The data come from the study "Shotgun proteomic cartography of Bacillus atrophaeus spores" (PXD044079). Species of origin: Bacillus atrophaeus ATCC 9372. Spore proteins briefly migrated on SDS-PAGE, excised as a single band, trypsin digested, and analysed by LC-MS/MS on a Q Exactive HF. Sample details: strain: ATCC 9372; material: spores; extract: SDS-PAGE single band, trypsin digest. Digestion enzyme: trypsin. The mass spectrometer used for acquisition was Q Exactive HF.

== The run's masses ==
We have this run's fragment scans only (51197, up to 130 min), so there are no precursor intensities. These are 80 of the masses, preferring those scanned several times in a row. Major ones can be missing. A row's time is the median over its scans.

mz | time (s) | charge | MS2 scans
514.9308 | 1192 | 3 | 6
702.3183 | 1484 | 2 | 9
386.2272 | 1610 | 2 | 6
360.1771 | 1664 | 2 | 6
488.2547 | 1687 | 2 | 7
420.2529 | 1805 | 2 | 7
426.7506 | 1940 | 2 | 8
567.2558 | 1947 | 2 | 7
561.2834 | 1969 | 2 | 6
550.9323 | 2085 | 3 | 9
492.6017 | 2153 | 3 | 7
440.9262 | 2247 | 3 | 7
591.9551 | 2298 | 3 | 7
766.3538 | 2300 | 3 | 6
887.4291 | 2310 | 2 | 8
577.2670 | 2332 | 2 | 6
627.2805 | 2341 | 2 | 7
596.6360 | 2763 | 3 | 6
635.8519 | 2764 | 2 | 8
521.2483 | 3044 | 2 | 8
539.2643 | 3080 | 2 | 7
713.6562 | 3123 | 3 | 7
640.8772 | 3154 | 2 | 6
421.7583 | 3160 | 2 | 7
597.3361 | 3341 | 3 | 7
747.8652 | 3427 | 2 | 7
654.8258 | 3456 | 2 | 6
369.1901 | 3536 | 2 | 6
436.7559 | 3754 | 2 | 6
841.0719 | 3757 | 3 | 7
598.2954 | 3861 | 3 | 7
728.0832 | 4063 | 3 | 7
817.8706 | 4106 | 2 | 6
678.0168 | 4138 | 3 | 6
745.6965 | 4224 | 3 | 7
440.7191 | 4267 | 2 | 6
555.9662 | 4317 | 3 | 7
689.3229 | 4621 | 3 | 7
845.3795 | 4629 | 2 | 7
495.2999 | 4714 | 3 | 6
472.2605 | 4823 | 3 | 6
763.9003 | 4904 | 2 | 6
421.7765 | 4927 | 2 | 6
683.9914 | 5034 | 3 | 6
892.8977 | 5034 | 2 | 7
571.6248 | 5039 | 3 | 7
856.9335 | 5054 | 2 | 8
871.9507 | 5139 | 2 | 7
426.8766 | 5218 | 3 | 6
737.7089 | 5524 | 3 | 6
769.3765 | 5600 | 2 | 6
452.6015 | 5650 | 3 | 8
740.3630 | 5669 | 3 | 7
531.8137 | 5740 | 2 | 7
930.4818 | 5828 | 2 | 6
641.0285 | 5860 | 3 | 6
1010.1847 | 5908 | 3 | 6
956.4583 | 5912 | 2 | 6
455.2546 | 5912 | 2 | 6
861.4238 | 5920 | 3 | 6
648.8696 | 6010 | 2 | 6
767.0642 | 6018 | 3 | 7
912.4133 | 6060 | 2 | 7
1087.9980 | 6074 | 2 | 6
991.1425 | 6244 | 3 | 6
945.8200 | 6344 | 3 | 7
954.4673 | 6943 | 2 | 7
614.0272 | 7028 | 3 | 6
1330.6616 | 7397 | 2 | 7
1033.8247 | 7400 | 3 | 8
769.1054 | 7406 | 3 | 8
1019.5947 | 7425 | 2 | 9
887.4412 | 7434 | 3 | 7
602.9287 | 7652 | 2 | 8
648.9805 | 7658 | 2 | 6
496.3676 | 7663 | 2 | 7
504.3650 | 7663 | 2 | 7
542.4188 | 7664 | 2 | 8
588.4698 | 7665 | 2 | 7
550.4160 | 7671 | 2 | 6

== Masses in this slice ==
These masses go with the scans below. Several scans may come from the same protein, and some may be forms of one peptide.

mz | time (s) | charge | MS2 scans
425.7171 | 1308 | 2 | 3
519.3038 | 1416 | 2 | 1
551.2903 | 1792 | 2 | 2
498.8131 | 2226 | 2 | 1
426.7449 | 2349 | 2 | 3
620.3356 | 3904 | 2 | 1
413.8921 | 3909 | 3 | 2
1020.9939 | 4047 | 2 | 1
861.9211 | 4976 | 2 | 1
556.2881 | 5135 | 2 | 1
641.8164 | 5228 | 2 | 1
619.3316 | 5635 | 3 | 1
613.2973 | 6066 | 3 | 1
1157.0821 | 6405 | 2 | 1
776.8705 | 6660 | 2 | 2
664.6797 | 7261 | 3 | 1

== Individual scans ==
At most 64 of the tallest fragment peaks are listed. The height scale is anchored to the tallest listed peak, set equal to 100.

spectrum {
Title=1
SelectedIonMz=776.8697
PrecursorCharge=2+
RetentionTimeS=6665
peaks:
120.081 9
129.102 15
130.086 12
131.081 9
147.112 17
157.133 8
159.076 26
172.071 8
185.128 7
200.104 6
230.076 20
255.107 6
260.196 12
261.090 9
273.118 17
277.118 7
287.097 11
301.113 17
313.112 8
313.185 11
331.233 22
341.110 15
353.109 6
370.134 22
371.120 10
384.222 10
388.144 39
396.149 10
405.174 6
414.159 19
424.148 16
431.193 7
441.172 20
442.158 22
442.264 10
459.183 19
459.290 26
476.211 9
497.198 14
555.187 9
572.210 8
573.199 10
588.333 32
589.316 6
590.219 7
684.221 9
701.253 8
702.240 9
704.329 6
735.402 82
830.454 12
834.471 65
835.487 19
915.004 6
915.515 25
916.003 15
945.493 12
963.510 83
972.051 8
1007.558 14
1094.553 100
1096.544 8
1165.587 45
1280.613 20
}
Candidate: TGNDAMEVFEQALK
Estimated confidence: very strong
Interpreted peaks:
| m/z | ion |
|---|---|
| 120.081 | imm. F |
| 129.102 | y1-H2O |
| 130.086 | y1-NH3 |
| 131.081 | a2 |
| 147.112 | y1 |
| 157.133 | internal AL-CO |
| 159.076 | b2 |
| 172.071 | internal GN |
| 185.128 | internal AL |
| 200.104 | internal QA |
| 230.076 | internal ND |
| 255.107 | b3-H2O |
| 260.196 | y2 |
| 261.090 | internal ME |
| 273.118 | b3 |
| 277.118 | internal FE |
| 287.097 | internal GND |
| 301.113 | internal NDA |
| 313.185 | internal QAL |
| 331.233 | y3 |
| 370.134 | b4-H2O |
| 371.120 | b4-NH3 |
| 388.144 | b4 |
| 405.174 | internal FEQ |
| 431.193 | internal AMEV |
| 441.172 | b5-H2O |
| 442.158 | b5-NH3 |
| 442.264 | y4-NH3 |
| 459.183 | b5 |
| 459.290 | y4 |
| 476.211 | internal FEQA |
| 572.210 | b6-H2O |
| 573.199 | b6-NH3 |
| 588.333 | y5 |
| 590.219 | b6 |
| 701.253 | b7-H2O |
| 702.240 | b7-NH3 |
| 735.402 | y6 |
| 834.471 | y7 |
| 945.493 | y8-H2O |
| 963.510 | y8 |
| 1094.553 | y9 |
| 1165.587 | y10 |
| 1280.613 | y11 |

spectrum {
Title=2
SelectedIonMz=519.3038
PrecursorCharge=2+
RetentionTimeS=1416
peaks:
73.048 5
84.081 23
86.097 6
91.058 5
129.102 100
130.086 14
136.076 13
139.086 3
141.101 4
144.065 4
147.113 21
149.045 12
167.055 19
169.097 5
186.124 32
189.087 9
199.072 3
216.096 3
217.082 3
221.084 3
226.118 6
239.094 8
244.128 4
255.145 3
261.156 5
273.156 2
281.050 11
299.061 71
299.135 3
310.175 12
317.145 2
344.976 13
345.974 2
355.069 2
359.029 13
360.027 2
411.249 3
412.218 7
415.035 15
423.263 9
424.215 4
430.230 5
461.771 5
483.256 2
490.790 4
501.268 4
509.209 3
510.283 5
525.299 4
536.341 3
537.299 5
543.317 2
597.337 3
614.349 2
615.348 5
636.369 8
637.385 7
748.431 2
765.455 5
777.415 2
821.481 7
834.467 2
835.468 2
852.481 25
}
Candidate: GKSQTILYK
Estimated confidence: very strong
Interpreted peaks:
| m/z | ion |
|---|---|
| 84.081 | imm. K-NH3 |
| 86.097 | imm. L/I |
| 129.102 | y1-H2O |
| 130.086 | y1-NH3 |
| 136.076 | imm. Y |
| 147.113 | y1 |
| 169.097 | b2-NH3 |
| 186.124 | b2 |
| 255.145 | b3-H2O |
| 273.156 | b3 |
| 299.135 | internal SQT-H2O |
| 310.175 | y2 |
| 317.145 | internal SQT |
| 423.263 | y3 |
| 430.230 | internal SQTI |
| 490.790 | y8^2+ |
| 536.341 | y4 |
| 597.337 | b6-H2O |
| 615.348 | b6 |
| 637.385 | y5 |
| 748.431 | y6-NH3 |
| 765.455 | y6 |
| 834.467 | y7-H2O |
| 835.468 | y7-NH3 |
| 852.481 | y7 |

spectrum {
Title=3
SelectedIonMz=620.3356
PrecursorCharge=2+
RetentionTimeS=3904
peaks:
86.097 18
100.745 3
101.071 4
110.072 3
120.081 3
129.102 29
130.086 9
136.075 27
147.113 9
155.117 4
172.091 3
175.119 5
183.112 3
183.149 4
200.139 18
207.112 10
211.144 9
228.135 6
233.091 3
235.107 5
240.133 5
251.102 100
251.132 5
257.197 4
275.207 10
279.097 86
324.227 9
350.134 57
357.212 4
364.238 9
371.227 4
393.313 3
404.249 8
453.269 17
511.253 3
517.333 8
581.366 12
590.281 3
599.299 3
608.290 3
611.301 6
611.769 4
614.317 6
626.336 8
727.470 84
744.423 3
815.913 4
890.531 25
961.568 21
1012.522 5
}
Candidate: DYAYPILEKK
Estimated confidence: very strong
Interpreted peaks:
| m/z | ion |
|---|---|
| 86.097 | imm. L/I |
| 129.102 | y1-H2O |
| 130.086 | y1-NH3 |
| 136.075 | imm. Y |
| 147.113 | y1 |
| 183.149 | internal PI-CO |
| 207.112 | internal YA-CO |
| 211.144 | internal PI |
| 235.107 | internal YA |
| 251.102 | a2 |
| 257.197 | y2-H2O |
| 275.207 | y2 |
| 279.097 | b2 |
| 324.227 | internal PIL |
| 350.134 | b3 |
| 364.238 | y6^2+ |
| 371.227 | internal LEK |
| 404.249 | y3 |
| 453.269 | internal PILE |
| 517.333 | y4 |
| 581.366 | internal PILEK |
| 727.470 | y6 |
| 890.531 | y7 |
| 961.568 | y8 |

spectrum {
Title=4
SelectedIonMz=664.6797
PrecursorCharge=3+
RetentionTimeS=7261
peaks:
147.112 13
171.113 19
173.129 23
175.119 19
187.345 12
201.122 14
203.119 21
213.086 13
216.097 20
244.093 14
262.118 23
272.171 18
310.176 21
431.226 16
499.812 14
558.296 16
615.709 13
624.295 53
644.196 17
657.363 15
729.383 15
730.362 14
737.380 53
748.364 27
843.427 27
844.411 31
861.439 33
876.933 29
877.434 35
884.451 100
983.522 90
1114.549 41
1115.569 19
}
Candidate: unidentified

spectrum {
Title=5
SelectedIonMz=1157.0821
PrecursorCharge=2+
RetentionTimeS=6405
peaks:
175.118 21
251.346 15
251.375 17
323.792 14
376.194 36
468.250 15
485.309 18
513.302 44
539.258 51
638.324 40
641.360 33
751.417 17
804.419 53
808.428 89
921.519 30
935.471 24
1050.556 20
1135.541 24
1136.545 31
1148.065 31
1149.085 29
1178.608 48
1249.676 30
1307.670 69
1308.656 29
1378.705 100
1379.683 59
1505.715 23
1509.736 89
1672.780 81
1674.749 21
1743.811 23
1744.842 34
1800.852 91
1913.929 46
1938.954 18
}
Candidate: KAAELGAYMAEQEIGLVYGGSR
Estimated confidence: very strong
Interpreted peaks:
| m/z | ion |
|---|---|
| 175.118 | y1 |
| 376.194 | y4 |
| 485.309 | a5 |
| 513.302 | b5 |
| 539.258 | y5 |
| 638.324 | y6 |
| 641.360 | b7 |
| 751.417 | y7 |
| 804.419 | b8 |
| 808.428 | y8 |
| 921.519 | y9 |
| 935.471 | b9 |
| 1050.556 | y10 |
| 1135.541 | b11 |
| 1136.545 | b11 isotope |
| 1148.065 | precursor-H2O^2+ |
| 1178.608 | y11 |
| 1307.670 | y12 |
| 1378.705 | y13 |
| 1505.715 | b14 |
| 1509.736 | y14 |
| 1672.780 | y15 |
| 1743.811 | y16 |
| 1800.852 | y17 |
| 1913.929 | y18 |

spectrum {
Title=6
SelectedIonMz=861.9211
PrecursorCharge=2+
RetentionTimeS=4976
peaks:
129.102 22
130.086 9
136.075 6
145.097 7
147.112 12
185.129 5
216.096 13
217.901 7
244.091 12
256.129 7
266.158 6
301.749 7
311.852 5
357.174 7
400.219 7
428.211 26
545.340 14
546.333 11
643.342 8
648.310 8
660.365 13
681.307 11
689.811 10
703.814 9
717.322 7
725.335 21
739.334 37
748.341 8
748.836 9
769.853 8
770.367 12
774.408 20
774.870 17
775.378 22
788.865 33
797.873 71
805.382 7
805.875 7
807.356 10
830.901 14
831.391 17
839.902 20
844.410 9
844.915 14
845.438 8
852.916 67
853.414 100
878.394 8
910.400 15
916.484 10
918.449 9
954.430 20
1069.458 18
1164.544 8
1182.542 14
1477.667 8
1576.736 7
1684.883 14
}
Candidate: LANEILDAANNTGAAVK + a calcium ion in place of two protons (+37.947 Da) (site open)
Estimated confidence: strong
Interpreted peaks:
| m/z | ion |
|---|---|
| 129.102 | y1-H2O |
| 130.086 | y1-NH3 |
| 147.112 | y1 |
| 185.129 | b2 |
| 216.096 | internal NT |
| 244.091 | internal NE |
| 357.174 | internal NEI |
| 400.219 | a4 |
| 428.211 | b4 |
| 546.333 | y6 |
| 643.342 | y7-NH3 |
| 648.310 | y13^2+ |
| 660.365 | y7 |
| 769.853 | y15^2+ |
| 774.408 | y8 |
| 805.382 | y16^2+ |
| 807.356 | b7 |
| 845.438 | y9 |
| 852.916 | precursor-H2O^2+ |
| 853.414 | precursor-NH3^2+ |
| 878.394 | b8 |
| 916.484 | y10 |
| 1069.458 | y11 |
| 1164.544 | y12-H2O |
| 1182.542 | y12 |
| 1477.667 | b15 |
| 1576.736 | b16 |

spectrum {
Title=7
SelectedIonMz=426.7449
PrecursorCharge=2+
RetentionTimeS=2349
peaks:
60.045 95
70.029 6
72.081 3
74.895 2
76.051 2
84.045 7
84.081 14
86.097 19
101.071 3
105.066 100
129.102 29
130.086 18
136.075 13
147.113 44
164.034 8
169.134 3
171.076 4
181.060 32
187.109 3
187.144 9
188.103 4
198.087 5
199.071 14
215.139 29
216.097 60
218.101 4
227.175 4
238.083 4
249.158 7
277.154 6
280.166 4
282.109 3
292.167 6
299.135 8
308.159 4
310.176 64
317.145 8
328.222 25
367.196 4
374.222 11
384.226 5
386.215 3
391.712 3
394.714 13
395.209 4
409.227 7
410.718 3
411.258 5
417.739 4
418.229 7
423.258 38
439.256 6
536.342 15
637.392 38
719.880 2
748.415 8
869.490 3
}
Compared with scan 2, the neutral mass is about 185.12 Da lighter. Shared peaks include that scan's y1, y2, y3, y4 and y5.
Candidate: SQTILYK
Estimated confidence: very strong
Interpreted peaks:
| m/z | ion |
|---|---|
| 60.045 | a1 |
| 84.045 | imm. Q-NH3 |
| 84.081 | imm. K-NH3 |
| 86.097 | imm. L/I |
| 101.071 | imm. Q |
| 129.102 | y1-H2O |
| 130.086 | y1-NH3 |
| 136.075 | imm. Y |
| 147.113 | y1 |
| 187.144 | internal TI-CO |
| 188.103 | a2 |
| 198.087 | b2-H2O |
| 199.071 | b2-NH3 |
| 215.139 | internal TI |
| 216.097 | b2 |
| 227.175 | internal IL |
| 249.158 | internal LY-CO |
| 277.154 | internal LY |
| 292.167 | y2-H2O |
| 299.135 | b3-H2O |
| 310.176 | y2 |
| 317.145 | b3 |
| 328.222 | internal TIL |
| 374.222 | y6-H2O^2+ |
| 417.739 | precursor-H2O^2+ |
| 418.229 | precursor-NH3^2+ |
| 423.258 | y3 |
| 536.342 | y4 |
| 637.392 | y5 |
| 748.415 | y6-NH3 |

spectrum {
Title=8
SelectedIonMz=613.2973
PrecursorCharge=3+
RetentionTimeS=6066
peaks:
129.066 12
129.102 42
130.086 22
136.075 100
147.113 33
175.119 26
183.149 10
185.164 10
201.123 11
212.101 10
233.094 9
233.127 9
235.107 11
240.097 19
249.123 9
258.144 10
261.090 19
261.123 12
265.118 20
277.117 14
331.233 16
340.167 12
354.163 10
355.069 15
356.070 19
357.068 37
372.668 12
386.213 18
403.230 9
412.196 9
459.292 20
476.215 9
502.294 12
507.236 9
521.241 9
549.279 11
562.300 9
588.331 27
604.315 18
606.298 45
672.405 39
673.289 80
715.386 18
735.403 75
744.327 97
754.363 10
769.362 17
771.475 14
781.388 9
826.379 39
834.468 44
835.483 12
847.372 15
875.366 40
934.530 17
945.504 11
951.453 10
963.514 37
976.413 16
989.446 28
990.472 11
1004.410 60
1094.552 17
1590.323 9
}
Relative to scan 1, this peptide measures about 285.15 Da heavier. Shared peaks include that scan's y1, y3, y4, y5, y6, y7, y8 and y9. Moved by the same mass: scan 1's b4 to 673.289 (b6 here), b5 to 744.327 (b7 here), b6 to 875.366 (b8 here).
Candidate: ERTGNDAMEVFEQALK
Estimated confidence: very strong
Interpreted peaks:
| m/z | ion |
|---|---|
| 129.102 | y1-H2O |
| 130.086 | y1-NH3 |
| 147.113 | y1 |
| 233.094 | internal ME-CO |
| 249.123 | internal FE-CO |
| 261.090 | internal ME |
| 277.117 | internal FE |
| 331.233 | y3 |
| 372.668 | b7^2+ |
| 459.292 | y4 |
| 476.215 | internal FEQA |
| 588.331 | y5 |
| 673.289 | b6 |
| 735.403 | y6 |
| 744.327 | b7 |
| 834.468 | y7 |
| 847.372 | a8 |
| 875.366 | b8 |
| 945.504 | y8-H2O |
| 963.514 | y8 |
| 976.413 | a9 |
| 1004.410 | b9 |
| 1094.552 | y9 |

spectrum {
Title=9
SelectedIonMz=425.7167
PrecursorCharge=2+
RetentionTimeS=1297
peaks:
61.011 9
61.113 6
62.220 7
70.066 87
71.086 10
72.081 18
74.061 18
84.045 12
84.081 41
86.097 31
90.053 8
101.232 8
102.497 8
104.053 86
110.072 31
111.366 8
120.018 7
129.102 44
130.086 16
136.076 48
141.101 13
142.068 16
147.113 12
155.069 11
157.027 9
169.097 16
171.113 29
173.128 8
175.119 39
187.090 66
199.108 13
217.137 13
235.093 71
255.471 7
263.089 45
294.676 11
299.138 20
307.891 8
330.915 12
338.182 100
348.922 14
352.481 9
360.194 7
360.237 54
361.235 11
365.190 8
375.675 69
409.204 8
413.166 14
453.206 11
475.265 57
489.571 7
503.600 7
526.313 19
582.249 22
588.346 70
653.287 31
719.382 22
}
Candidate: MMIDGKR
Estimated confidence: very strong
Interpreted peaks:
| m/z | ion |
|---|---|
| 84.081 | imm. K-NH3 |
| 86.097 | imm. L/I |
| 104.053 | imm. M |
| 175.119 | y1 |
| 235.093 | a2 |
| 263.089 | b2 |
| 294.676 | y5^2+ |
| 360.194 | y6^2+ |
| 360.237 | y3 |
| 475.265 | y4 |
| 588.346 | y5 |
| 719.382 | y6 |

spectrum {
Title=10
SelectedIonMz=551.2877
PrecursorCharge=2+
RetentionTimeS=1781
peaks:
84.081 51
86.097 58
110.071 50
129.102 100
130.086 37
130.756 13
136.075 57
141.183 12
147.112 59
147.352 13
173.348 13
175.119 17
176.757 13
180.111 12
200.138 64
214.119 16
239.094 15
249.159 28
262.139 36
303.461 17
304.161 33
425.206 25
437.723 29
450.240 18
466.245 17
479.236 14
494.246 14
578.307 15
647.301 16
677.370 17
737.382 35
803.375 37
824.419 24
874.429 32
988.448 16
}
Candidate: NLHNVVYDK
Estimated confidence: very strong
Interpreted peaks:
| m/z | ion |
|---|---|
| 84.081 | imm. K-NH3 |
| 86.097 | imm. L/I |
| 110.071 | imm. H |
| 129.102 | y1-H2O |
| 130.086 | y1-NH3 |
| 136.075 | imm. Y |
| 147.112 | y1 |
| 200.138 | a2 |
| 214.119 | internal NV |
| 262.139 | y2 |
| 425.206 | y3 |
| 437.723 | y7^2+ |
| 479.236 | b4 |
| 578.307 | b5 |
| 677.370 | b6 |
| 737.382 | y6 |
| 874.429 | y7 |

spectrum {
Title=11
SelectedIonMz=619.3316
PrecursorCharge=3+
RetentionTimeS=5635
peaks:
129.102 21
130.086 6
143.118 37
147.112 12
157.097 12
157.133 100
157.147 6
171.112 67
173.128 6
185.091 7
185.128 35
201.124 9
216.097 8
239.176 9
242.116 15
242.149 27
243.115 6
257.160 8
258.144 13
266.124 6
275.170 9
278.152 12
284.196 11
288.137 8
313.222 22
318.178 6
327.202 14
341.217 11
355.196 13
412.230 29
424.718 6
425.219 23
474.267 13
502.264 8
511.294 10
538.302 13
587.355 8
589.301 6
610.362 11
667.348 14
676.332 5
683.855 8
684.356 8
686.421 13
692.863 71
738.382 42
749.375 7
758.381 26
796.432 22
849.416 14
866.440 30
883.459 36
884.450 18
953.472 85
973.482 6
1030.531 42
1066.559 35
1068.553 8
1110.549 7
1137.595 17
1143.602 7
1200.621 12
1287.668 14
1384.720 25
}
Candidate: AIGVMPSGLFSGEVVHQK
Estimated confidence: very strong
Interpreted peaks:
| m/z | ion |
|---|---|
| 129.102 | y1-H2O |
| 130.086 | y1-NH3 |
| 143.118 | internal IG-CO |
| 147.112 | y1 |
| 157.097 | internal GV |
| 157.133 | a2 |
| 171.112 | internal IG |
| 185.091 | internal PS |
| 185.128 | b2 |
| 242.149 | b3 |
| 257.160 | y2-H2O |
| 258.144 | y2-NH3 |
| 266.124 | internal HQ |
| 275.170 | y2 |
| 288.137 | internal GVM |
| 313.222 | a4 |
| 318.178 | internal GLF |
| 341.217 | b4 |
| 355.196 | internal PSGL |
| 412.230 | y3 |
| 502.264 | internal PSGLF |
| 511.294 | y4 |
| 610.362 | y5 |
| 683.855 | y13-H2O^2+ |
| 684.356 | y13-NH3^2+ |
| 692.863 | y13^2+ |
| 749.375 | y14-H2O^2+ |
| 758.381 | y14^2+ |
| 796.432 | y7 |
| 866.440 | y8-NH3 |
| 883.459 | y8 |
| 884.450 | y17-NH3^2+ |
| 1030.531 | y9 |
| 1143.602 | y10 |
| 1200.621 | y11 |
| 1287.668 | y12 |
| 1384.720 | y13 |

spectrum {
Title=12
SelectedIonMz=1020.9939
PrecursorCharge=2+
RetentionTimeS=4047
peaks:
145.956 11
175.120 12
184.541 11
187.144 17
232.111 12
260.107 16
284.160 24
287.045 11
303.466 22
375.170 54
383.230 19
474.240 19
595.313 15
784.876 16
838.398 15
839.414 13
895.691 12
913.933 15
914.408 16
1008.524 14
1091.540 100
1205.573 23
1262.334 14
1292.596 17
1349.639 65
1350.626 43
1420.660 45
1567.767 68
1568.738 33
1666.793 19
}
Candidate: TIC[Carbamidomethyl]VFAGSNPGVNEEYKR
Estimated confidence: very strong
Interpreted peaks:
| m/z | ion |
|---|---|
| 175.120 | y1 |
| 187.144 | a2 |
| 232.111 | internal C[Carbamidomethyl]V-CO |
| 260.107 | internal C[Carbamidomethyl]V |
| 375.170 | b3 |
| 474.240 | b4 |
| 595.313 | y4 |
| 838.398 | y6 |
| 913.933 | y16^2+ |
| 1091.540 | y9 |
| 1205.573 | y10 |
| 1292.596 | y11 |
| 1349.639 | y12 |
| 1420.660 | y13 |
| 1567.767 | y14 |
| 1666.793 | y15 |

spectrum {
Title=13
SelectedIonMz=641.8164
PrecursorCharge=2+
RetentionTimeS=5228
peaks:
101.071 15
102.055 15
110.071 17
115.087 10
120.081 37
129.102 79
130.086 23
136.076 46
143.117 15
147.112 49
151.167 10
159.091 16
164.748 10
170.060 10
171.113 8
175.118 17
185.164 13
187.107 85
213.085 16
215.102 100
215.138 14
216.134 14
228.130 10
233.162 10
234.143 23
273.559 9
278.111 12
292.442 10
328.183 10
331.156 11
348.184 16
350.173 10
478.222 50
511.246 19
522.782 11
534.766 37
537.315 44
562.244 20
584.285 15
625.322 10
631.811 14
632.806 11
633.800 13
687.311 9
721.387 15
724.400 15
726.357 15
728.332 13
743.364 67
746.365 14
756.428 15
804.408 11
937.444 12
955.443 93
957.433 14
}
Candidate: DVLPDPIYNSK plus a sodium ion in place of a proton (+21.982 Da), site not determined
Estimated confidence: strong
Interpreted peaks:
| m/z | ion |
|---|---|
| 129.102 | y1-H2O |
| 130.086 | y1-NH3 |
| 136.076 | imm. Y |
| 147.112 | y1 |
| 187.107 | a2 |
| 215.102 | b2 |
| 216.134 | y2-H2O |
| 234.143 | y2 |
| 278.111 | internal YN |
| 328.183 | b3 |
| 331.156 | y3-NH3 |
| 348.184 | y3 |
| 478.222 | y8^2+ |
| 511.246 | y4 |
| 534.766 | y9^2+ |
| 562.244 | b5 |
| 632.806 | precursor-H2O^2+ |
| 721.387 | y6 |
| 937.444 | y8-H2O |
| 955.443 | y8 |

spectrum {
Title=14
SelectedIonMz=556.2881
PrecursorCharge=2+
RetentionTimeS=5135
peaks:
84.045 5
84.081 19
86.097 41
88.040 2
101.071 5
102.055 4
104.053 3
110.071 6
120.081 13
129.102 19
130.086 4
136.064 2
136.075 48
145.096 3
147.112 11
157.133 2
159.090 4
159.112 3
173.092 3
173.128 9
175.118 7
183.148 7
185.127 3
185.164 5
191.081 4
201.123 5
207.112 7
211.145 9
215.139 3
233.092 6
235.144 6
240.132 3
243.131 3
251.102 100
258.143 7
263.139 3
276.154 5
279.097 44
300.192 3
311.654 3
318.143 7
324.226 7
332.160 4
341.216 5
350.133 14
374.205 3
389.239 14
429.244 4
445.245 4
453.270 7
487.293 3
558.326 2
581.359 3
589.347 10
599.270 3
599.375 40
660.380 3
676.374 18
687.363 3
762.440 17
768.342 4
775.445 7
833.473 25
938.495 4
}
Against scan 3, the neutral mass is about 128.10 Da lighter. The peaks in common include scan 3's b2, b3 and y1. Moved by the same mass, divided by the ion's charge: scan 3's y3 to 276.154 (y2 here), y4 to 389.239 (y3 here), y6 to 599.375 (y5 here), y6^2+ to 300.192 (y5^2+ here), y7 to 762.440 (y6 here).
Candidate: DYAYPILEK
Estimated confidence: very strong
Interpreted peaks:
| m/z | ion |
|---|---|
| 84.045 | imm. E-H2O |
| 84.081 | imm. K-NH3 |
| 86.097 | imm. L/I |
| 88.040 | a1 |
| 102.055 | imm. E |
| 129.102 | y1-H2O |
| 130.086 | y1-NH3 |
| 136.075 | imm. Y |
| 147.112 | y1 |
| 183.148 | internal PI-CO |
| 211.145 | internal PI |
| 215.139 | internal LE-CO |
| 243.131 | internal LE |
| 251.102 | a2 |
| 258.143 | y2-H2O |
| 276.154 | y2 |
| 279.097 | b2 |
| 300.192 | y5^2+ |
| 324.226 | internal PIL |
| 332.160 | internal AYP |
| 350.133 | b3 |
| 374.205 | internal YPI |
| 389.239 | y3 |
| 445.245 | internal AYPI |
| 453.270 | internal PILE |
| 487.293 | internal YPIL |
| 581.359 | y5-H2O |
| 599.375 | y5 |
| 762.440 | y6 |
| 833.473 | y7 |

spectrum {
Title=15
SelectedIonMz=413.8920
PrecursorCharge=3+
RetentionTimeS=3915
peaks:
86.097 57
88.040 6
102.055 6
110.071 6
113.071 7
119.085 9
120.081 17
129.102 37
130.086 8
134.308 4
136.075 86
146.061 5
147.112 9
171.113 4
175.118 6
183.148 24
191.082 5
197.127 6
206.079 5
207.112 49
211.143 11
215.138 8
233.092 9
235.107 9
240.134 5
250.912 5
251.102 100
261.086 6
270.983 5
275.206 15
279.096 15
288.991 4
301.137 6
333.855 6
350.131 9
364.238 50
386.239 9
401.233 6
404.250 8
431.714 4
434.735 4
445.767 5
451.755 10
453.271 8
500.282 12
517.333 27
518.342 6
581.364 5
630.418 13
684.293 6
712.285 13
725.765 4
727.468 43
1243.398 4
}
The same neutral mass as scan 3, at another charge and at about the same time. Recurring here: that scan's b2, b3, y1, y2, y3, y4, y6 and y6^2+.
Candidate: DYAYPILEKK
Estimated confidence: very strong
Interpreted peaks:
| m/z | ion |
|---|---|
| 86.097 | imm. L/I |
| 88.040 | a1 |
| 102.055 | imm. E |
| 129.102 | y1-H2O |
| 130.086 | y1-NH3 |
| 136.075 | imm. Y |
| 147.112 | y1 |
| 183.148 | internal PI-CO |
| 207.112 | internal YA-CO |
| 211.143 | internal PI |
| 235.107 | internal YA |
| 251.102 | a2 |
| 261.086 | b2-H2O |
| 275.206 | y2 |
| 279.096 | b2 |
| 350.131 | b3 |
| 364.238 | y6^2+ |
| 386.239 | y3-H2O |
| 404.250 | y3 |
| 445.767 | y7^2+ |
| 453.271 | internal PILE |
| 517.333 | y4 |
| 581.364 | internal PILEK |
| 630.418 | y5 |
| 727.468 | y6 |

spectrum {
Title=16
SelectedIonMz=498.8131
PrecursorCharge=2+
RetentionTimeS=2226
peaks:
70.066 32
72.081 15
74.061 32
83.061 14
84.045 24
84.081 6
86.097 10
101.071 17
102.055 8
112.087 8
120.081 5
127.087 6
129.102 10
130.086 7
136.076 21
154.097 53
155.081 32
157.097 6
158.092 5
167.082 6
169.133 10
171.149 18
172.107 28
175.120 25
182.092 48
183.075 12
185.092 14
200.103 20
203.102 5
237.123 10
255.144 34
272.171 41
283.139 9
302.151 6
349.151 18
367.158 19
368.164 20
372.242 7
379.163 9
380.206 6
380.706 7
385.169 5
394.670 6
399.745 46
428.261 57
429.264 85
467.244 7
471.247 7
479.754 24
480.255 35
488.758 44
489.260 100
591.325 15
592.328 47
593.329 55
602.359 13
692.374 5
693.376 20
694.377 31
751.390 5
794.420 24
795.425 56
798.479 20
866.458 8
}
Candidate: VVPVEIGKR
Estimated confidence: strong
Interpreted peaks:
| m/z | ion |
|---|---|
| 70.066 | imm. P |
| 72.081 | imm. V |
| 84.045 | imm. E-H2O |
| 84.081 | imm. K-NH3 |
| 86.097 | imm. L/I |
| 102.055 | imm. E |
| 112.087 | imm. R-NH3 |
| 158.092 | y1-NH3 |
| 171.149 | a2 |
| 175.120 | y1 |
| 399.745 | y7^2+ |
| 602.359 | y5 |
| 798.479 | y7 |

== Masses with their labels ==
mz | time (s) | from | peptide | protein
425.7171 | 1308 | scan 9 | MMIDGKR | rpsG
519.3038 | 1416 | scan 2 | GKSQTILYK | rpsG
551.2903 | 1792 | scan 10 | NLHNVVYDK | Hydrolase (A0ABM5M0S5)
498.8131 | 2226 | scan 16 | VVPVEIGKR | Hydrolase (A0ABM5M0S5)
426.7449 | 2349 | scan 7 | SQTILYK | rpsG
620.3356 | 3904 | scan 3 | DYAYPILEKK | Cytokinin riboside 5'-monophosphate phosphoribohydrolase (A0ABM5M1N2)
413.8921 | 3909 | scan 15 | DYAYPILEKK | Cytokinin riboside 5'-monophosphate phosphoribohydrolase (A0ABM5M1N2)
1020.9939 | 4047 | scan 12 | TIC[Carbamidomethyl]VFAGSNPGVNEEYKR | Cytokinin riboside 5'-monophosphate phosphoribohydrolase (A0ABM5M1N2)
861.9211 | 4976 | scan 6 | LANEILDAANNTGAAVK and a calcium ion in place of two protons (+37.947 Da), position not fixed by the fragments | rpsG
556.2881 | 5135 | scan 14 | DYAYPILEK | Cytokinin riboside 5'-monophosphate phosphoribohydrolase (A0ABM5M1N2)
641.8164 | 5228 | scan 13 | DVLPDPIYNSK plus a sodium ion in place of a proton (+21.982 Da), site not determined | rpsG
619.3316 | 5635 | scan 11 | AIGVMPSGLFSGEVVHQK | Cytokinin riboside 5'-monophosphate phosphoribohydrolase (A0ABM5M1N2)
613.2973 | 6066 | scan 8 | ERTGNDAMEVFEQALK | rpsG
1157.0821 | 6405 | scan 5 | KAAELGAYMAEQEIGLVYGGSR | Cytokinin riboside 5'-monophosphate phosphoribohydrolase (A0ABM5M1N2)
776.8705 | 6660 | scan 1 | TGNDAMEVFEQALK | rpsG
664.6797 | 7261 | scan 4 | unknown | -

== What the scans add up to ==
- Scans 1, 2, 6, 7, 8, 9 and 13: 7 peptides of Small ribosomal subunit protein uS7 (rpsG, A0ABN3ZGN3). These scans cover residues 11-21, 30-45, 52-67 and 120-136 of its 156 residues.
- Scans 3, 5, 11, 12, 14 and 15: 5 peptides of Cytokinin riboside 5'-monophosphate phosphoribohydrolase (BATR1942_15220, A0ABM5M1N2). These scans cover residues 3-42, 60-77 and 178-187 of its 191 residues.
- Scans 10 and 16: 2 peptides of Hydrolase (BATR1942_13555, A0ABM5M0S5). These scans cover residues 163-171 and 228-236 of its 273 residues.